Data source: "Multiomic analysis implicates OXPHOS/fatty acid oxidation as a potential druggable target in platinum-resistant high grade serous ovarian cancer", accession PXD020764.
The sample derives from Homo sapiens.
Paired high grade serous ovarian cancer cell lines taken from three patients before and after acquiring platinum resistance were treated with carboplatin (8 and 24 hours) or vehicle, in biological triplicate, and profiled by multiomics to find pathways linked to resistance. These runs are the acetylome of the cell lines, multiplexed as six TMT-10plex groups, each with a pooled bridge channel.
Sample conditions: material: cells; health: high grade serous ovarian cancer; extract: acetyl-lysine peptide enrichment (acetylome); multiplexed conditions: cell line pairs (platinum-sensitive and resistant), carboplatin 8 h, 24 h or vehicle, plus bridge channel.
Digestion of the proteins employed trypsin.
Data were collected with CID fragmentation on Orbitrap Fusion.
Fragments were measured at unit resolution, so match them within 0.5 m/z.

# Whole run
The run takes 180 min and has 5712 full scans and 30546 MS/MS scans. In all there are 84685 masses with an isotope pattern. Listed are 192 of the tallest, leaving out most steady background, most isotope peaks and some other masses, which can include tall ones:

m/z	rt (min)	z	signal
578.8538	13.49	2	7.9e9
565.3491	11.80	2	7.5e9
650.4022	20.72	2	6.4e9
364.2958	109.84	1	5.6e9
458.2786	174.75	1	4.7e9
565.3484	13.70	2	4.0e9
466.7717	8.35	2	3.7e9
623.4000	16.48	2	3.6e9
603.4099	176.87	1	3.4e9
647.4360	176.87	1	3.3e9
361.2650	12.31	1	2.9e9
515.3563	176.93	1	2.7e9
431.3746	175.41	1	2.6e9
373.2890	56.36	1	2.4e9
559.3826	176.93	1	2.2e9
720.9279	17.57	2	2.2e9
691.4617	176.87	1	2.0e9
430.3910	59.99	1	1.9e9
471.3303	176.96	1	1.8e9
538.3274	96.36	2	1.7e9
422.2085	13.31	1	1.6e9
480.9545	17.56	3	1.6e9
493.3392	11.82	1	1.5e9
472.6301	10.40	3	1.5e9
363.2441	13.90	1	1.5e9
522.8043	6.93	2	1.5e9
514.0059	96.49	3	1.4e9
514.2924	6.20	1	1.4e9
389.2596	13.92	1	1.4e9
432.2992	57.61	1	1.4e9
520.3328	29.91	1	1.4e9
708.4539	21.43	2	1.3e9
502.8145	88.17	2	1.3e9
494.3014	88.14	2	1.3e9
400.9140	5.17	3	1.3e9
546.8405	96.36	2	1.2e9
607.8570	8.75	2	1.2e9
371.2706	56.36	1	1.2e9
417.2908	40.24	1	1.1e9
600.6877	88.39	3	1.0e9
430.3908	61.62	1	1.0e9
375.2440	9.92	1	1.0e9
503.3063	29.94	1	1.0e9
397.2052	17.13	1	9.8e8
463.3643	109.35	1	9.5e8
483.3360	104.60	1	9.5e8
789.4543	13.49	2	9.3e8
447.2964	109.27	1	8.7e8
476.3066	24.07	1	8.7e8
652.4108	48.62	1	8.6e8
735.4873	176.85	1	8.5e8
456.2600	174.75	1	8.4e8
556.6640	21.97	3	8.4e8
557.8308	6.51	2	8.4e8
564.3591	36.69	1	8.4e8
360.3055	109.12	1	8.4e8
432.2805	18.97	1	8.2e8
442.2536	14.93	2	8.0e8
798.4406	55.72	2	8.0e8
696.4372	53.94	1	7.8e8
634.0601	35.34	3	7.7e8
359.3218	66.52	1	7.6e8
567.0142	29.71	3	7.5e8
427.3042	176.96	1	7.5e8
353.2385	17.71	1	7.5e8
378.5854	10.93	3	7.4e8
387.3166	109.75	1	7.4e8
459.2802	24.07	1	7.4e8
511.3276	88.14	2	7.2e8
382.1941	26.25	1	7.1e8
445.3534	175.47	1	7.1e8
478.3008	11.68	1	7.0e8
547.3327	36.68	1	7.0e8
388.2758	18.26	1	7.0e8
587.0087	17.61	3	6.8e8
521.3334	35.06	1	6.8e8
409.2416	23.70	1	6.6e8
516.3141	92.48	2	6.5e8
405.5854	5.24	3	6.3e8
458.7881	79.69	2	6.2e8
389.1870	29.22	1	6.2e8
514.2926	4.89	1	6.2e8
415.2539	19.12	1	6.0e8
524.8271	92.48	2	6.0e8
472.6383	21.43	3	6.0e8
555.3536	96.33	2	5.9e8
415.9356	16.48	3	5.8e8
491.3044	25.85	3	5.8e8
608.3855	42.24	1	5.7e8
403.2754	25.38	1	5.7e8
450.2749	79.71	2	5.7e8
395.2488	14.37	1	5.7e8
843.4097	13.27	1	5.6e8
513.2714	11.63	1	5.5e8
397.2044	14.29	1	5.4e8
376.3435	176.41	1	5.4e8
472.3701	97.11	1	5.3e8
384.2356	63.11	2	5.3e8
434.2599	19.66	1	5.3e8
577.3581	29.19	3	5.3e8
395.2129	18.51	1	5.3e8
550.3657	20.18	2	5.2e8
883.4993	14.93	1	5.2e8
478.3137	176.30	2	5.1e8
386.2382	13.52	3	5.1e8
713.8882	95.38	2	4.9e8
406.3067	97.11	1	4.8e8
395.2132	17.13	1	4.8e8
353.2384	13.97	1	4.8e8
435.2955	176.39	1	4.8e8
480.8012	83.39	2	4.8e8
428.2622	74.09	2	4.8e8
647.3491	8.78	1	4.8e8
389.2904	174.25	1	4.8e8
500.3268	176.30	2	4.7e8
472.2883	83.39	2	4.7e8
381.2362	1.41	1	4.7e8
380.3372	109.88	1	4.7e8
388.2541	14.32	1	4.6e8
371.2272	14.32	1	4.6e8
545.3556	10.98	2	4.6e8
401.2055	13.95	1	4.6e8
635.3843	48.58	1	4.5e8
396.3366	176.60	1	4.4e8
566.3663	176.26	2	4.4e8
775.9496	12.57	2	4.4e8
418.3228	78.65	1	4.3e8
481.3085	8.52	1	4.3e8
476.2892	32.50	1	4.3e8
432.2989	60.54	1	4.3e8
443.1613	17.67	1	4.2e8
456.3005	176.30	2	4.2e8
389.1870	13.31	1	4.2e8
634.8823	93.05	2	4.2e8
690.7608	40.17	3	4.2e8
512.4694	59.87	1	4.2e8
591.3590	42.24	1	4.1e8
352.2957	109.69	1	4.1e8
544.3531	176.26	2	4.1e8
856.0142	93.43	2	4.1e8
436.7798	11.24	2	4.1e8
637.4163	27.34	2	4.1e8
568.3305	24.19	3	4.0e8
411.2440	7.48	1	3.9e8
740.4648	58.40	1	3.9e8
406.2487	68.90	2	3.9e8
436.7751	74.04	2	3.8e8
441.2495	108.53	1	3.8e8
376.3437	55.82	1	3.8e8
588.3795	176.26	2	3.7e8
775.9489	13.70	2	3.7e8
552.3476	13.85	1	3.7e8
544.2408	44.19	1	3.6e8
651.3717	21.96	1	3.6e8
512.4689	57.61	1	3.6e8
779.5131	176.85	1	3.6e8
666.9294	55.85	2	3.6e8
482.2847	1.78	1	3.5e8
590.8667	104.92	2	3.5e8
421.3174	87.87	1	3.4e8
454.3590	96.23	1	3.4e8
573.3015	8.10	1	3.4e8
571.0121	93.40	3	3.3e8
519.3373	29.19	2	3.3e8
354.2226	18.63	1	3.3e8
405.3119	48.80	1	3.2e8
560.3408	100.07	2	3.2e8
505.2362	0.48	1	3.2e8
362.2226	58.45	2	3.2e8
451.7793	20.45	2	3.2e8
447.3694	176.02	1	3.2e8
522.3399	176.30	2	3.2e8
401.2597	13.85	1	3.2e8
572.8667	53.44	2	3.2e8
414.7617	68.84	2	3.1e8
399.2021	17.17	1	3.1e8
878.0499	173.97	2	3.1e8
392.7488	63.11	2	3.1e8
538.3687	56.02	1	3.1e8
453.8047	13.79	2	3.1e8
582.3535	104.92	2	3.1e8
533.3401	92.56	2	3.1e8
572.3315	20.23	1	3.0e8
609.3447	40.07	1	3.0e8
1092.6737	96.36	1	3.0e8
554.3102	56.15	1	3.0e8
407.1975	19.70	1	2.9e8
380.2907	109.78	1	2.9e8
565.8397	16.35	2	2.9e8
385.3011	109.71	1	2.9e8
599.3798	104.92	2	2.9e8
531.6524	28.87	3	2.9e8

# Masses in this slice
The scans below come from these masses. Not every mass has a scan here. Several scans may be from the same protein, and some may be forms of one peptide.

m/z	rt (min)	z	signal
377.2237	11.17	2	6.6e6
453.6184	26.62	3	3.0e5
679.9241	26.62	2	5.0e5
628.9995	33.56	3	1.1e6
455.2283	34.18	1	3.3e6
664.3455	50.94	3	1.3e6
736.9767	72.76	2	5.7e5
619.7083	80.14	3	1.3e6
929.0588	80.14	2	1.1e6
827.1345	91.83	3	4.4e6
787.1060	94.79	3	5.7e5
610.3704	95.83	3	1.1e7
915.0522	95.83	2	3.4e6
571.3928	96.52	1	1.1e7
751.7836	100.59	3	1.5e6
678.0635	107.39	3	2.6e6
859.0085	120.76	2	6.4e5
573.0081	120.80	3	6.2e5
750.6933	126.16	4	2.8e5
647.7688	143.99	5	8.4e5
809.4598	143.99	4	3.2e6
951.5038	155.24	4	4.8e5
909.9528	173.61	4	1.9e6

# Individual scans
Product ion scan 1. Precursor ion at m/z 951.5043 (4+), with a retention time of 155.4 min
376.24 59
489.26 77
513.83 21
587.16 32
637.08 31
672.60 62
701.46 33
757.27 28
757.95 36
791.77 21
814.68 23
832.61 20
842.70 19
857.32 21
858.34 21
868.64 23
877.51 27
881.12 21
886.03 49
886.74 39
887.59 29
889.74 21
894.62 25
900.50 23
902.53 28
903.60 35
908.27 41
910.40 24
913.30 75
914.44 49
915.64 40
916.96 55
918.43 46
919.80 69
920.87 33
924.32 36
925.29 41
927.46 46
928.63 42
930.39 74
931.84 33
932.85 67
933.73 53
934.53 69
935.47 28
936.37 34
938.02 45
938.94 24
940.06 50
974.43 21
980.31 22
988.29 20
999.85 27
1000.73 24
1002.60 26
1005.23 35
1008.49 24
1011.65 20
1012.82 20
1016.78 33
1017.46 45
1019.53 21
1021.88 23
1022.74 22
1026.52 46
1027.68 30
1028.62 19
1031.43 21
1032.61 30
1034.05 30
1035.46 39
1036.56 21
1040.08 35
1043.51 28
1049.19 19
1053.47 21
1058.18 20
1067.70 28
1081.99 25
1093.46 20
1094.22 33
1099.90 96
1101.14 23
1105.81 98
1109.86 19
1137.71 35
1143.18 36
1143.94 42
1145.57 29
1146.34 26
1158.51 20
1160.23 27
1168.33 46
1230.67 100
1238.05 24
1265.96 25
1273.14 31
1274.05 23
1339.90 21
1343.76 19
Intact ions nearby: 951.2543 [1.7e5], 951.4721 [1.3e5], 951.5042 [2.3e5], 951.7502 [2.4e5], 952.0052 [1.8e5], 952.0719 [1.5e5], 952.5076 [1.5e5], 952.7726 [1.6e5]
Fragment matches: 376.24 y1, 489.26 y2, 902.53 y6, 1031.43 y7, 988.29 y16++, 1016.78 y17++, 757.27 b6, 913.30 b8, 1026.52 b9, 1343.76 b12, 886.03 b16++, 1008.49 b19++ or b9-H2O, 1145.57 a10 or y19++, 1265.96 y22++ or b24++, 1027.68 b9 isotope
Plausible peptides:
1. (tmt)-LAGGNDVGIFVAGIQEGTSAEQEGLQEGDQILK(tmt) with an M+1 precursor (likely)
2. (tmt)-LAGGNDVGIFVAGIQEGTSAEQEGLQEGDQ(deam)ILK(tmt) (unlikely)

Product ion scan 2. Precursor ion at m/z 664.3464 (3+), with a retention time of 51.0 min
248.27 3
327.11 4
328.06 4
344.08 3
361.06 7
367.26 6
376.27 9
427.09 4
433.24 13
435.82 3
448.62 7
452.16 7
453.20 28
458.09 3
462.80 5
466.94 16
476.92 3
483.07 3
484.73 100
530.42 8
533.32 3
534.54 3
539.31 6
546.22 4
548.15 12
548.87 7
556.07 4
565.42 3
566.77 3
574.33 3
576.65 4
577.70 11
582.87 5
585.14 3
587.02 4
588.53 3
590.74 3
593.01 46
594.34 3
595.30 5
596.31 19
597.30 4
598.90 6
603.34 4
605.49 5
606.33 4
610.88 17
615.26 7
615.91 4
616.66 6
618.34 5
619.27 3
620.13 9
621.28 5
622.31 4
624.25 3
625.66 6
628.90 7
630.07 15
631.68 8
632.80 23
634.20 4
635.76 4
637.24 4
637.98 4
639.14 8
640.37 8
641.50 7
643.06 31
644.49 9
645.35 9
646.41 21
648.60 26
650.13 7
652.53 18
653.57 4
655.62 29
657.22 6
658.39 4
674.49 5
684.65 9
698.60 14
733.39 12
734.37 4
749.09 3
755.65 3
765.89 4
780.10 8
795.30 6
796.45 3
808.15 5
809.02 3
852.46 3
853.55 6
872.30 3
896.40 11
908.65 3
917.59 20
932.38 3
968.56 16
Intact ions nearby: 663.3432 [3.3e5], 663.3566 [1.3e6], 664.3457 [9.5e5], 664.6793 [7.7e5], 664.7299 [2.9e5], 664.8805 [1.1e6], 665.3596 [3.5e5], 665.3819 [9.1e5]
Fragment matches: 376.27 y1, 433.24 y2, 596.31 y3, 733.39 y4, 896.40 y5, 795.30 b5, 932.38 b6, 466.94 b6++, 548.15 b7++, 630.07 b8++, 698.60 b9++, 780.10 b10++, 597.30 y3 isotope, 734.37 y4 isotope, 796.45 b5 isotope
Plausible peptides:
1. (tmt)-GYPTFHYYHYGK(tmt) (confident)

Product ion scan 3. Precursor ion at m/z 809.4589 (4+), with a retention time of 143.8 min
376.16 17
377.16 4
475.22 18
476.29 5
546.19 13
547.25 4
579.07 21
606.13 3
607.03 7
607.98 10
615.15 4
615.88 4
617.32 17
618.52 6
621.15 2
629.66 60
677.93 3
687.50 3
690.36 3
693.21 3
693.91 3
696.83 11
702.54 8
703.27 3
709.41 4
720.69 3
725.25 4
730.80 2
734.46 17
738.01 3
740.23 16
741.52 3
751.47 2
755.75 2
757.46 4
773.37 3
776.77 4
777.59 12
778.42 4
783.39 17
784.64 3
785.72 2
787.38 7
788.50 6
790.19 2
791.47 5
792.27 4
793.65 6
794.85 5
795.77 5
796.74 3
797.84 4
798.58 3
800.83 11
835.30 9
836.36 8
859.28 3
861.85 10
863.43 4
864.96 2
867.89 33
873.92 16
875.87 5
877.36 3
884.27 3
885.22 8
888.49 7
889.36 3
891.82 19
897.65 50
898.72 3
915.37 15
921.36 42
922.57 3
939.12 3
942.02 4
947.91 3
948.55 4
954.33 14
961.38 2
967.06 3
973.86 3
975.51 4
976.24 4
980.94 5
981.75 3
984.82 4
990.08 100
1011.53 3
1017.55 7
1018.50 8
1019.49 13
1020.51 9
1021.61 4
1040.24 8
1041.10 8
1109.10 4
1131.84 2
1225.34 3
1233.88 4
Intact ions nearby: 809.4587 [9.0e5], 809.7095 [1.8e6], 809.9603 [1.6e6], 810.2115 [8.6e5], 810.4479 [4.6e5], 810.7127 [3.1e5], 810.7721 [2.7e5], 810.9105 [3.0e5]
Fragment matches: 376.16 y1, 475.22 y2, 546.19 y3, 617.32 y4, 787.38 y5, 888.49 y6, 1017.55 y7, 734.46 y11++, 800.83 y21+++, 835.30 b5, 948.55 b6, 1019.49 b7, 579.07 b8++, 629.66 b9++, 702.54 b18+++, 740.23 b19+++, 377.16 y1 isotope, 476.29 y2 isotope, 547.25 y3 isotope, 618.52 y4 isotope, 889.36 y6 isotope, 1020.51 b7 isotope
Plausible peptides:
1. (tmt)-LTLYDIAHTPGVAADLSHIETK(ac)AAVK(tmt) (confident)

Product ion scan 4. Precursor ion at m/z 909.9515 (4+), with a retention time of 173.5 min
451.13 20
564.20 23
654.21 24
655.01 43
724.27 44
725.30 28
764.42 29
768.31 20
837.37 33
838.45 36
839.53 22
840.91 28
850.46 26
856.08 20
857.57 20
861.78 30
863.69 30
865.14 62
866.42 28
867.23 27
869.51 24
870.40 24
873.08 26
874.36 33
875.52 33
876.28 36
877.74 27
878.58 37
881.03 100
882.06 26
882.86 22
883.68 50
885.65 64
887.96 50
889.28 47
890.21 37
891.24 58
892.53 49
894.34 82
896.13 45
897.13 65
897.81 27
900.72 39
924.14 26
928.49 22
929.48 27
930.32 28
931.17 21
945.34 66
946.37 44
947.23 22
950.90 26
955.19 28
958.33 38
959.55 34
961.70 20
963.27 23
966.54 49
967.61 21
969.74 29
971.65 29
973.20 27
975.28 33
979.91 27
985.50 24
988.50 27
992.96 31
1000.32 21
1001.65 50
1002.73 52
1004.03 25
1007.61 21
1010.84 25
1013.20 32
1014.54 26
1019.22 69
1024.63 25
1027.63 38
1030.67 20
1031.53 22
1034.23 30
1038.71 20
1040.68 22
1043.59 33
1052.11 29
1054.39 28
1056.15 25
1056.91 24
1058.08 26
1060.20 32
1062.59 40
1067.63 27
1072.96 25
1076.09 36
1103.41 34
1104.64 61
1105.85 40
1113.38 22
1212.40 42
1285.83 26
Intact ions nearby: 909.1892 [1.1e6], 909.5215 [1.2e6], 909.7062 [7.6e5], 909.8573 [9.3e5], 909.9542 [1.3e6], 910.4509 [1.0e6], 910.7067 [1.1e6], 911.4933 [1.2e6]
Fragment matches: none
Plausible peptides: unassigned

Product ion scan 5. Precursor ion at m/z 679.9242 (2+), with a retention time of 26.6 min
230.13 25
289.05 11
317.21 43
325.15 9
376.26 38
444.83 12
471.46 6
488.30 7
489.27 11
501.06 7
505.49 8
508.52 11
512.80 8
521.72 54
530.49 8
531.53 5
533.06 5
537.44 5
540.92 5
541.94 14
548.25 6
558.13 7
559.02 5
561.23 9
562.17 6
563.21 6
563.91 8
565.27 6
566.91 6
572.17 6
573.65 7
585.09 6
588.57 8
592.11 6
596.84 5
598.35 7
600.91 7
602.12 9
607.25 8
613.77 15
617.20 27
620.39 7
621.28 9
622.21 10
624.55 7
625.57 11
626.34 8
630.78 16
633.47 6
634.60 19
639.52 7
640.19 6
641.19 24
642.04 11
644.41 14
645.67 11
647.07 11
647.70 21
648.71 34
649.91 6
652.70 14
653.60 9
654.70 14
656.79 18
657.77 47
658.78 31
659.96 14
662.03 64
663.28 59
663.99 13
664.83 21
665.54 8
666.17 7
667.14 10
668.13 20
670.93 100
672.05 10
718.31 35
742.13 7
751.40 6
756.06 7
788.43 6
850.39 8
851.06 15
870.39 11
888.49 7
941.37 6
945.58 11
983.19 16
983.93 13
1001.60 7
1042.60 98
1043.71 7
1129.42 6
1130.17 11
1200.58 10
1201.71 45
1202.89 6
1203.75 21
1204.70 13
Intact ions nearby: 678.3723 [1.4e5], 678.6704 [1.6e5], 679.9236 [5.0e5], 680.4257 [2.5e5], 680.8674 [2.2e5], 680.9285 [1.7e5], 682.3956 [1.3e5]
Fragment matches: 376.26 y1, 489.27 y2, 617.20 y3, 718.31 y4, 888.49 y5, 444.83 y5++, 945.58 y6, 1042.60 y7, 521.72 y7++, 317.21 b1, 641.19 b4, 742.13 b5, 870.39 b6, 289.05 a1, 670.93 parent-H2O++, 642.04 b4 isotope, 1043.71 y7 isotope
Plausible peptides:
1. (tmt)-SPGK(ac)TQLK(tmt) (confident)

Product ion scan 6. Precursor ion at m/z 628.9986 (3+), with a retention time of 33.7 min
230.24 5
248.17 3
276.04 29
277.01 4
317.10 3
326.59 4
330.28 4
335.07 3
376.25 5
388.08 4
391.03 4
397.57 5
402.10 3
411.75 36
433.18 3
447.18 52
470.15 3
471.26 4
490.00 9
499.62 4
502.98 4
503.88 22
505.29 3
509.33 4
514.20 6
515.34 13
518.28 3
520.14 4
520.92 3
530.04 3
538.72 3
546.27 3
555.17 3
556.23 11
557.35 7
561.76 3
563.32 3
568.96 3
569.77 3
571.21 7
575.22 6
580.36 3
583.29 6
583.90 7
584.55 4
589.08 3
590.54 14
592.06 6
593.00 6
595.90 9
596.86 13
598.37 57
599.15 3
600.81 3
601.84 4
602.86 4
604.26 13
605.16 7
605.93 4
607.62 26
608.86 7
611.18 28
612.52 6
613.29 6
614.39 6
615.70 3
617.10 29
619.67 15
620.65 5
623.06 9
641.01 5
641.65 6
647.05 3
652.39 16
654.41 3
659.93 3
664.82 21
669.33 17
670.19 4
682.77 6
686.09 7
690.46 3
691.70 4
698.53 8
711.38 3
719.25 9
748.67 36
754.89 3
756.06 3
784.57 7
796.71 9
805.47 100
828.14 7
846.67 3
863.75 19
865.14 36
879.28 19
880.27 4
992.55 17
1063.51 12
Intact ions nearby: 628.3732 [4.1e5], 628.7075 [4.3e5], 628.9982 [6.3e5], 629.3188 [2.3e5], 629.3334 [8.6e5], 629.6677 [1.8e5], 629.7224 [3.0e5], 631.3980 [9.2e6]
Fragment matches: 276.04 y2, 490.00 y4, 604.26 y5, 719.25 y6, 879.28 y7, 992.55 y8, 1063.51 y9, 617.10 y10++, 515.34 b3, 652.39 b4, 411.75 b5++, 447.18 b6++, 503.88 b7++, 805.47 b12++, 623.06 parent-H2O+++, 605.16 y5 isotope, 880.27 y7 isotope
Plausible peptides:
1. (tmt)-TAIHK(ac)ALC(cam)DNVDTR (confident)

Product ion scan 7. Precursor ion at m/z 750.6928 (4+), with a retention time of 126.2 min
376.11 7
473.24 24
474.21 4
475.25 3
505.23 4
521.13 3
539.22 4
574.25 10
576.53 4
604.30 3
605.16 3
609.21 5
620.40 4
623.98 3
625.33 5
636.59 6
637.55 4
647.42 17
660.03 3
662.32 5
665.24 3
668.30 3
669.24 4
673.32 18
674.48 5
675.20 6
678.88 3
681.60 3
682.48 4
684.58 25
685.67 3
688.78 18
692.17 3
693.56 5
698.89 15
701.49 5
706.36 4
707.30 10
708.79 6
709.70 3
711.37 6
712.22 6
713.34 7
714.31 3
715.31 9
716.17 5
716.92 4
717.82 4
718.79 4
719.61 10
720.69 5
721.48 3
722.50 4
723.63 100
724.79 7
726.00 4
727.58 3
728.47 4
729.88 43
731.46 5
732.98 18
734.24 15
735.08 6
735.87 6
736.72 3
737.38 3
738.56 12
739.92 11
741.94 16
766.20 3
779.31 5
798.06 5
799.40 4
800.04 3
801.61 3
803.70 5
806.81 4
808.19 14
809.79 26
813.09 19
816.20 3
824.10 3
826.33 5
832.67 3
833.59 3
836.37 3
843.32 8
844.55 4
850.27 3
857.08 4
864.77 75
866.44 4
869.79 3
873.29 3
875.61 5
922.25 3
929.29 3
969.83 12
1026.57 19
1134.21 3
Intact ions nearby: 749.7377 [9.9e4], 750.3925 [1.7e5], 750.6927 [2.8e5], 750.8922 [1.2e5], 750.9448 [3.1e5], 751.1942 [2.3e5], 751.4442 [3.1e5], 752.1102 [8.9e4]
Fragment matches: 376.11 y1, 473.24 y2, 574.25 y3, 734.24 y4, 738.56 b5, 808.19 b14++, 864.77 b15++, 969.83 b17++, 1026.57 b18++, 843.32 b22+++, 474.21 y2 isotope, 735.08 y4 isotope
Plausible peptides:
1. (tmt)-VNVPVIGGHAGK(ac)TIIPLISQC(cam)TPK(tmt) (confident)

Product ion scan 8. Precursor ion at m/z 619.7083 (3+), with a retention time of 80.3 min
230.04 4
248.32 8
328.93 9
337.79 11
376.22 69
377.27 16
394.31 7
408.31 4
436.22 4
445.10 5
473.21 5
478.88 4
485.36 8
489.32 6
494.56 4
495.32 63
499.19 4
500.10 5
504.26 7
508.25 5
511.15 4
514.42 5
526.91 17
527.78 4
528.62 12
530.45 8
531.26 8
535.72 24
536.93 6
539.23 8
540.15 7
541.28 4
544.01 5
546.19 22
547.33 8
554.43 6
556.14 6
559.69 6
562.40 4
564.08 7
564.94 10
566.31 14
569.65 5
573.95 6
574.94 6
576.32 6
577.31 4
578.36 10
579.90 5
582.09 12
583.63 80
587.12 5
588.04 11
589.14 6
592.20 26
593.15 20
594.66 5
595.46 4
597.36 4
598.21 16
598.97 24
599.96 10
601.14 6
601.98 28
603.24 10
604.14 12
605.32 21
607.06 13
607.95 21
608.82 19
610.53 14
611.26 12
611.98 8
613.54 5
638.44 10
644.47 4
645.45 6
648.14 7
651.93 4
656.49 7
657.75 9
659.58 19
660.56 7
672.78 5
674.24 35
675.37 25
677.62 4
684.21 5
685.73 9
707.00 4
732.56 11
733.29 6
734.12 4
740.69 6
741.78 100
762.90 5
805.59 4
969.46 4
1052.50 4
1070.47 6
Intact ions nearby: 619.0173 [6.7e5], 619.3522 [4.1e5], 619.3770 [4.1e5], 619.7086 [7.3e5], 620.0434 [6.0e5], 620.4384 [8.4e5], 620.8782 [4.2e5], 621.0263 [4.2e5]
Fragment matches: 376.22 y1, 546.19 y2, 674.24 y3, 337.79 y3++, 969.46 b7, 485.36 b7++, 1070.47 b8, 535.72 b8++, 592.20 b9++, 741.78 b11++, 526.91 b8-H2O++, 583.63 b9-H2O++, 377.27 y1 isotope, 547.33 y2 isotope
Plausible peptides:
1. (tmt)-IEGTPLETIQK(ac)K(tmt) (confident)

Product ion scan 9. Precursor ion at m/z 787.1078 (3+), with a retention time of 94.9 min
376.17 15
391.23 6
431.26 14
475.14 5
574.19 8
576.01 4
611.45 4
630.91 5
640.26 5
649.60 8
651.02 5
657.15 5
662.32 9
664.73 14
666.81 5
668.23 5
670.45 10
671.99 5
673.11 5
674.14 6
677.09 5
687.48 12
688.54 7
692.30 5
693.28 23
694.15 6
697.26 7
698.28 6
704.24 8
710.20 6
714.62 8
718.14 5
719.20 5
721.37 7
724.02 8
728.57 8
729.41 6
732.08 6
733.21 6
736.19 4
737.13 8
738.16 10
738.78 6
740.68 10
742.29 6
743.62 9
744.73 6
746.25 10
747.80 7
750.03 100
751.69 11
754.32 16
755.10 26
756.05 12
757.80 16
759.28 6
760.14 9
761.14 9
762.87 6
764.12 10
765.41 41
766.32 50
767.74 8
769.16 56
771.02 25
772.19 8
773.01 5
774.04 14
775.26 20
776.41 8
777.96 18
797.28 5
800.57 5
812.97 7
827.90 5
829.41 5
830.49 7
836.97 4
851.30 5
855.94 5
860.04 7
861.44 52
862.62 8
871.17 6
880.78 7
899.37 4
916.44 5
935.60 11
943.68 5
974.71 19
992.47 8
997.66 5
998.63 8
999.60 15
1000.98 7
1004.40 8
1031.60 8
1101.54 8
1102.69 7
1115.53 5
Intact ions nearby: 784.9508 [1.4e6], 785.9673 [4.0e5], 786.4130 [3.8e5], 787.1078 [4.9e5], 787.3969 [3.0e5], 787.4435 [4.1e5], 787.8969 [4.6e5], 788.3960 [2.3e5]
Fragment matches: 376.17 y1, 664.73 y9++, 1031.60 b8, 670.45 a5, 431.26 b6++ or y5++, 693.28 y10++ or b11++, 750.03 y11++ or b12++, 861.44 y5 or b6, 974.71 y6 or b7
Plausible peptides:
1. (tmt)-AAVK(ac)GYLGPEQLPDC(cam)LK(tmt) (confident)

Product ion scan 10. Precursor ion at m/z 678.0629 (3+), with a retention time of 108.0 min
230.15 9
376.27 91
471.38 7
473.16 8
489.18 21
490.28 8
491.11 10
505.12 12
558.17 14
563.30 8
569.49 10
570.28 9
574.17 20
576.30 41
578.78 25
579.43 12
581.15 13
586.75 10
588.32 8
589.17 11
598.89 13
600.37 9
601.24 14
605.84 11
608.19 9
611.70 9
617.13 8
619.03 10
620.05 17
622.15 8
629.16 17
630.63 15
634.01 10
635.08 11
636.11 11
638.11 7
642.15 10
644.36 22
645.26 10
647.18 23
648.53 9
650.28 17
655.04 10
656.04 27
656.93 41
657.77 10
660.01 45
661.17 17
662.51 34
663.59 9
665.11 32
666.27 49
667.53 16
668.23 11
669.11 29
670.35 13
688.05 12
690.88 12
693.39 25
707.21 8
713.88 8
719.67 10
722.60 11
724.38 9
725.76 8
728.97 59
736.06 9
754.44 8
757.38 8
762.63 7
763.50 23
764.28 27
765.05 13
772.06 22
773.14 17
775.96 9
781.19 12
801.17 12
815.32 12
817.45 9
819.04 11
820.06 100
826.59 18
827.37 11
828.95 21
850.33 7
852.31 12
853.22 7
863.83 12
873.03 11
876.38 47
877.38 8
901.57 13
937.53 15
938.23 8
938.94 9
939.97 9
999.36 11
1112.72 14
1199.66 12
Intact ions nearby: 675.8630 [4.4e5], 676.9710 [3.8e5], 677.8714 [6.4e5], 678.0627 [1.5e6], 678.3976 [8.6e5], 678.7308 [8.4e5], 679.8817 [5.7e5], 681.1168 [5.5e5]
Fragment matches: 376.27 y1, 489.18 y2, 576.30 y3, 647.18 y4, 817.45 y5, 578.78 y8++, 772.06 y12++, 876.38 b6, 608.19 b9++, 693.39 b10++, 471.38 y2-H2O, 828.95 b13++ or y13++, 877.38 b6 isotope
Plausible peptides:
1. (tmt)-M(ox)ISDAIPELK(ac)ASIK(tmt) (confident)

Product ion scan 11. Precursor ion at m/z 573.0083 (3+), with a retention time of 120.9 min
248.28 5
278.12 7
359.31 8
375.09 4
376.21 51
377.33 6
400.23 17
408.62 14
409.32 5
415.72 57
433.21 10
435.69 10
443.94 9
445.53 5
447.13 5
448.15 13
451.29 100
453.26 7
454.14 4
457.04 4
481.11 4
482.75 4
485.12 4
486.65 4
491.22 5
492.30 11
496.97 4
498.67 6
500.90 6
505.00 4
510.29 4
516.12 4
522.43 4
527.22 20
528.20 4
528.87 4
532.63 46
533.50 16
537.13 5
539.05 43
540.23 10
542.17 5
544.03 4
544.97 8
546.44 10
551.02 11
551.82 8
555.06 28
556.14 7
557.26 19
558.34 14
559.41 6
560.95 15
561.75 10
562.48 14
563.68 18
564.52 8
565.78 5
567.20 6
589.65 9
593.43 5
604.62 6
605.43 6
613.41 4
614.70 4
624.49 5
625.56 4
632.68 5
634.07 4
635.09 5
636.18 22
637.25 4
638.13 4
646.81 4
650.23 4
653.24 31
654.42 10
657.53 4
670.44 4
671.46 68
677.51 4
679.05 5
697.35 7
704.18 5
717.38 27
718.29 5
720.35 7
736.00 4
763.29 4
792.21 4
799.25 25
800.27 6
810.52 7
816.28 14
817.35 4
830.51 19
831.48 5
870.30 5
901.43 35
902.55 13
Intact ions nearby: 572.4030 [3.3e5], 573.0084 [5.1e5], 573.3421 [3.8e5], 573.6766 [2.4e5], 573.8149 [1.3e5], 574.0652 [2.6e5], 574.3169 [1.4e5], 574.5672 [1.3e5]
Fragment matches: 376.21 y1, 539.05 y2, 653.24 y3, 816.28 y4, 408.62 y4++, 557.26 y7++, 717.38 b4, 830.51 b5, 415.72 b5++, 901.43 b6, 451.29 b6++, 532.63 b7++, 589.65 b8++, 671.46 b9++, 636.18 y3-NH3, 799.25 y4-NH3, 377.33 y1 isotope, 540.23 y2 isotope, 637.25 y3-NH3 isotope, 654.42 y3 isotope, 718.29 b4 isotope, 800.27 y4-NH3 isotope, 817.35 y4 isotope, 831.48 b5 isotope, 902.55 b6 isotope
Plausible peptides:
1. (tmt)-NLFILAYNYK(tmt) (confident)

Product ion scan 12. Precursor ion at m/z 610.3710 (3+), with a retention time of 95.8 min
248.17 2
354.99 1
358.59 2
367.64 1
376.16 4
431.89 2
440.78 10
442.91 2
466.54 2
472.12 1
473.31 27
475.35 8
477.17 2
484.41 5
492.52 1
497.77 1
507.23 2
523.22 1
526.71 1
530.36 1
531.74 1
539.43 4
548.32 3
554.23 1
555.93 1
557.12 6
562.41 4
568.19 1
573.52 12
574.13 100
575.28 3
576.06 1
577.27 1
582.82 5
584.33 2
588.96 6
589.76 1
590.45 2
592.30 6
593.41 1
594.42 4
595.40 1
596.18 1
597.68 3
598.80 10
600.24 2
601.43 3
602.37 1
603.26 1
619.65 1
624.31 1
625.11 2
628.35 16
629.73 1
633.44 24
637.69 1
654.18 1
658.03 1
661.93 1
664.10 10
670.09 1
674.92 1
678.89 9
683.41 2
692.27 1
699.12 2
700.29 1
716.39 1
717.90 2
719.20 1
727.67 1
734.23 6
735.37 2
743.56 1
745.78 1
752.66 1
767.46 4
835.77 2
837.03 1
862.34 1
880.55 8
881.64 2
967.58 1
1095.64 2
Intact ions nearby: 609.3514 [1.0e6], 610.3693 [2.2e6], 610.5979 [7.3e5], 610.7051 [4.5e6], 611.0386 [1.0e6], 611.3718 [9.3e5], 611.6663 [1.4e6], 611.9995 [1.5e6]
Relative to scan 7, the neutral mass is about 1170.65 Da lighter. The peaks in common include scan 7's y1, y2, y3 and y4. Moved by the same mass, divided by the ion's charge: scan 7's b18++ to 440.78 (b6++ here).
Fragment matches: 376.16 y1, 473.31 y2, 574.13 y3, 734.23 y4, 767.46 b5, 880.55 b6, 440.78 b6++, 484.41 b7++, 548.32 b8++, 678.89 b10++, 475.35 y6++ or b7-H2O++, 575.28 y3 isotope, 735.37 y4 isotope, 881.64 b6 isotope
Plausible peptides:
1. (tmt)-TIIPLISQC(cam)TPK(tmt) (confident)

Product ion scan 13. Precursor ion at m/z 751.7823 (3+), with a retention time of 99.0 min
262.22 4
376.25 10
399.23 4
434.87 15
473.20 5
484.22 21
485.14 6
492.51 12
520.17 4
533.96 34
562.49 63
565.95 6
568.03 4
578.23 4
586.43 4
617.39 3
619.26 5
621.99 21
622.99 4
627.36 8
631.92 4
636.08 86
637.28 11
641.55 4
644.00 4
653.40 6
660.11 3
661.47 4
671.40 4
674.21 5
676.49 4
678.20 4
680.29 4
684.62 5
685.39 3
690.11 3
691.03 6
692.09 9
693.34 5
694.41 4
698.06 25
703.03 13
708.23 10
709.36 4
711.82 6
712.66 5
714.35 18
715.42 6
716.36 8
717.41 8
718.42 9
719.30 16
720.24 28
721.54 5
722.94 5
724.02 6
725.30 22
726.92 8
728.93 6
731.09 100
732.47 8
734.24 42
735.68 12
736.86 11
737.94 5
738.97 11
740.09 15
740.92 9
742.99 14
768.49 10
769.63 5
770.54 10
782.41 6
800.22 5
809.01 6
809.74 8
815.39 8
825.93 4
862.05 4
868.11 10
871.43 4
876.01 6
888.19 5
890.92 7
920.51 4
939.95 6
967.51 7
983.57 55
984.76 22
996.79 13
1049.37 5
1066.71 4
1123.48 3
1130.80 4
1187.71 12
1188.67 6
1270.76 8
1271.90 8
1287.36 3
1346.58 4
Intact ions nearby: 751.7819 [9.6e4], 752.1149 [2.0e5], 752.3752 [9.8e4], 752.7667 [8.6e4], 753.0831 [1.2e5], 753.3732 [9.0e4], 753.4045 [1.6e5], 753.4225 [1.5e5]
Fragment matches: 262.22 y2, 617.39 y5, 714.35 y6, 815.39 y7, 983.57 y9, 492.51 y9++, 565.95 y10++, 1187.71 y11, 644.00 y12++, 742.99 y14++, 434.87 b6++, 967.51 b7, 1066.71 b8, 533.96 b8++, 562.49 b9++, 1270.76 b10, 636.08 b10++, 720.24 b12++, 770.54 b13++, 996.79 b17++, 653.40 b4-NH3, 484.22 b7++ or y9-NH3++, 715.42 y6 isotope, 984.76 y9 isotope, 1188.67 y11 isotope, 1271.90 b10 isotope
Plausible peptides:
1. (tmt)-RNIGVVVVGFPATPIIESR (confident)

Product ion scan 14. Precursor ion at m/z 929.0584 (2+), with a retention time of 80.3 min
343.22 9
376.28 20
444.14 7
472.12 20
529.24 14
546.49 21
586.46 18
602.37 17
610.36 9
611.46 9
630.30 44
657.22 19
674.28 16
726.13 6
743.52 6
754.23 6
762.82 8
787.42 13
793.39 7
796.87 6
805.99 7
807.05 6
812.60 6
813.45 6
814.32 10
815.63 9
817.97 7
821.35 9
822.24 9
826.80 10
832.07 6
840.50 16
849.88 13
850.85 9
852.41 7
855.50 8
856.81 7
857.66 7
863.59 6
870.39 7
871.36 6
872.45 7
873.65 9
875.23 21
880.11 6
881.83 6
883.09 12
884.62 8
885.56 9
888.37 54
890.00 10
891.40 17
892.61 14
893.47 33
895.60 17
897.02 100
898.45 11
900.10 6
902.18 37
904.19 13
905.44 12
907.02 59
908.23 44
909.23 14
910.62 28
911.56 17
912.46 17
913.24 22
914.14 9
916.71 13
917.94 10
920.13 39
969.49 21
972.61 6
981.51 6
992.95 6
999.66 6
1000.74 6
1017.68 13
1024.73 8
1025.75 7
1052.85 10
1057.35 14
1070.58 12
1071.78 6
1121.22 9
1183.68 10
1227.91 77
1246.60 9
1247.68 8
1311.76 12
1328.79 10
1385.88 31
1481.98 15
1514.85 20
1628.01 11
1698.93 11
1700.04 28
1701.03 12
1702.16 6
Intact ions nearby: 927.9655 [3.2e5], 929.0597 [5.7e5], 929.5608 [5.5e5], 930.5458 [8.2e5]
The same neutral mass as scan 8, at another charge and at about the same time. Recurring here: that scan's b7, b8, y1, y2 and y3.
Fragment matches: 376.28 y1, 546.49 y2, 674.28 y3, 787.42 y4, 888.37 y5, 1017.68 y6, 1227.91 y8, 1328.79 y9, 1385.88 y10, 1514.85 y11, 343.22 b1, 472.12 b2, 529.24 b3, 630.30 b4, 840.50 b6, 969.49 b7, 1070.58 b8, 1183.68 b9, 1311.76 b10, 1481.98 b11, 999.66 y6-H2O, 444.14 a2, 602.37 a4, 812.60 a6, 920.13 parent-H2O++, 1071.78 b8 isotope
Plausible peptides:
1. (tmt)-IEGTPLETIQK(ac)K(tmt) (confident)

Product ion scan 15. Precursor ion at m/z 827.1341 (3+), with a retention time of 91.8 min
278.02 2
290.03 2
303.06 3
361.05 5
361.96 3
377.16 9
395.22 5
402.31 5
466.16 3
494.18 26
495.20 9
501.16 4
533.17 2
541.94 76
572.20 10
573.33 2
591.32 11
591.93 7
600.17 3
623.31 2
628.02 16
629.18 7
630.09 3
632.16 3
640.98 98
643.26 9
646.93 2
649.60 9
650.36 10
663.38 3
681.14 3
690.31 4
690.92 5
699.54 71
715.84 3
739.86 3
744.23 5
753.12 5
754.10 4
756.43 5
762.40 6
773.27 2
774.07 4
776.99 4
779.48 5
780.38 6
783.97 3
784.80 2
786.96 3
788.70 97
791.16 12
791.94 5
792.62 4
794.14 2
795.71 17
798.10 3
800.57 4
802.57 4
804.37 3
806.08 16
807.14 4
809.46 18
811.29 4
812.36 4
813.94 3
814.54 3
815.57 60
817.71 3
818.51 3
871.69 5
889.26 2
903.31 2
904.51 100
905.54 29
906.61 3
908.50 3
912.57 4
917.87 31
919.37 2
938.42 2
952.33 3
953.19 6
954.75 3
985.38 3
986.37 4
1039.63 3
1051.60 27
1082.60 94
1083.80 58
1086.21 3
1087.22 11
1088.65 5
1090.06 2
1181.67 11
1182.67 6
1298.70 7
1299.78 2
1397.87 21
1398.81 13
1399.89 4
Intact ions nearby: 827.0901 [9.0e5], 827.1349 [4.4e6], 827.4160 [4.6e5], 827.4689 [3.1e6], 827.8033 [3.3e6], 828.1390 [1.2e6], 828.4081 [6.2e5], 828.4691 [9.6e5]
Fragment matches: 402.31 y3, 572.20 y4, 643.26 y5, 756.43 y6, 1082.60 y10, 541.94 y10++, 1181.67 y11, 591.32 y11++, 640.98 y12++, 788.70 y15++, 904.51 b6, 1298.70 b10, 650.36 b10++, 1397.87 b11, 699.54 b11++, 1039.63 b18++, 573.33 y4 isotope, 905.54 b6 isotope, 1083.80 y10 isotope, 1299.78 b10 isotope, 1398.81 b11 isotope
Plausible peptides:
1. (tmt)-VGINYQPPTVVPGGDLAK(ac)VQR (confident)

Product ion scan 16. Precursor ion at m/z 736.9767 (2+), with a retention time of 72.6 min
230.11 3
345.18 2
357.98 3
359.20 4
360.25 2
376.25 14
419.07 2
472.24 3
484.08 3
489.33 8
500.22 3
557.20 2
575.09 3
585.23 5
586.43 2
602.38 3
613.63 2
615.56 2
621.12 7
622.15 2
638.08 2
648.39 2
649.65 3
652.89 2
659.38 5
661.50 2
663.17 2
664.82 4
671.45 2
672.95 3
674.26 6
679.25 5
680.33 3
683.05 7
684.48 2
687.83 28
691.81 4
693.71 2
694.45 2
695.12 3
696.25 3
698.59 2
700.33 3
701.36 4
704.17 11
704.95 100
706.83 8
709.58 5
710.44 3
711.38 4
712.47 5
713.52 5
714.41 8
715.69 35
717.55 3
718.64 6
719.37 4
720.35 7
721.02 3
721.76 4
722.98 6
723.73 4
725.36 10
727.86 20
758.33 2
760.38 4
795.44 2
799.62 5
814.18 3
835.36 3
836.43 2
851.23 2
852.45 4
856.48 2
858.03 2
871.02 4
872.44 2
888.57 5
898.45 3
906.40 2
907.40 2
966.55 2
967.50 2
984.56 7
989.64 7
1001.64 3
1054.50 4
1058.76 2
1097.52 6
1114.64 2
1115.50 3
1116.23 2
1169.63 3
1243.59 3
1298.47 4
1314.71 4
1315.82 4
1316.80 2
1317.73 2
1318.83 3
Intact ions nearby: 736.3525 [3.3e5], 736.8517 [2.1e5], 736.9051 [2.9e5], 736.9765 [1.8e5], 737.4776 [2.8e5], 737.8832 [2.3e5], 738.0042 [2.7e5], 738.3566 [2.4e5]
Fragment matches: 376.25 y1, 489.33 y2, 659.38 y3, 888.57 y5, 1001.64 y6, 1114.64 y7, 472.24 b2, 713.52 b4, 727.86 parent-H2O++
Plausible peptides:
1. (tmt)-ELLQTK(ac)LK(tmt) (probable)
2. (tmt)-EIIQTK(ac)LK(tmt) (unlikely)

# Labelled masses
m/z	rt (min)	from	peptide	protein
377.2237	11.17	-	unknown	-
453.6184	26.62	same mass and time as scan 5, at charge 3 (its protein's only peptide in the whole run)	(tmt)-SPGK(ac)TQLK(tmt)	ZNF507 (rests on one peptide)
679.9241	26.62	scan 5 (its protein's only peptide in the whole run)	(tmt)-SPGK(ac)TQLK(tmt)	ZNF507 (rests on one peptide)
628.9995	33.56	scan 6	(tmt)-TAIHK(ac)ALC(cam)DNVDTR	CARS1
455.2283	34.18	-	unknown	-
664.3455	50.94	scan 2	(tmt)-GYPTFHYYHYGK(tmt)	PDIA5
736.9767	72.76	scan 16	(tmt)-ELLQTK(ac)LK(tmt)	ACSL3 (or a close relative)
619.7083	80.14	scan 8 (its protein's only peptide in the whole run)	(tmt)-IEGTPLETIQK(ac)K(tmt)	NDUFB3 (rests on one peptide)
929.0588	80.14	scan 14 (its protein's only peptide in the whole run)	(tmt)-IEGTPLETIQK(ac)K(tmt)	NDUFB3 (rests on one peptide)
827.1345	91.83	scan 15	(tmt)-VGINYQPPTVVPGGDLAK(ac)VQR	TUBA1A (or a close relative)
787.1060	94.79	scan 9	(tmt)-AAVK(ac)GYLGPEQLPDC(cam)LK(tmt)	MDH2
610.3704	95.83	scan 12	(tmt)-TIIPLISQC(cam)TPK(tmt)	MDH2
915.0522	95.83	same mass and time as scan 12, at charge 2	(tmt)-TIIPLISQC(cam)TPK(tmt)	MDH2
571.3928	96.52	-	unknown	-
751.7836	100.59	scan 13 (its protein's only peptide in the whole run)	(tmt)-RNIGVVVVGFPATPIIESR	SPTLC2 (rests on one peptide)
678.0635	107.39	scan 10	(tmt)-M(ox)ISDAIPELK(ac)ASIK(tmt)	MDH2
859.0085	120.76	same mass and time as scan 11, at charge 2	(tmt)-NLFILAYNYK(tmt)	ACSL3
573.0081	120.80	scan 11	(tmt)-NLFILAYNYK(tmt)	ACSL3
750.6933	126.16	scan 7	(tmt)-VNVPVIGGHAGK(ac)TIIPLISQC(cam)TPK(tmt)	MDH2
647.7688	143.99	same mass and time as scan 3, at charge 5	(tmt)-LTLYDIAHTPGVAADLSHIETK(ac)AAVK(tmt)	MDH2
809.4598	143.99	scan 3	(tmt)-LTLYDIAHTPGVAADLSHIETK(ac)AAVK(tmt)	MDH2
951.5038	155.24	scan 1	(tmt)-LAGGNDVGIFVAGIQEGTSAEQEGLQEGDQILK(tmt) with an M+1 precursor (modification uncertain)	TJP2
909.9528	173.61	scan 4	unknown	-

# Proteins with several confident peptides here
- Scans 3, 7, 9, 10 and 12: 5 peptides of Malate dehydrogenase, mitochondrial (MDH2, P40926). These scans cover residues 53-91, 192-215 and 315-328 of its 338 residues.
- Scans 11 and 16: 2 peptides of Fatty acid CoA ligase Acsl3 (ACSL3, O95573). These scans cover residues 215-222 and 407-416 of its 720 residues. 1 of the peptides could also come from a close relative.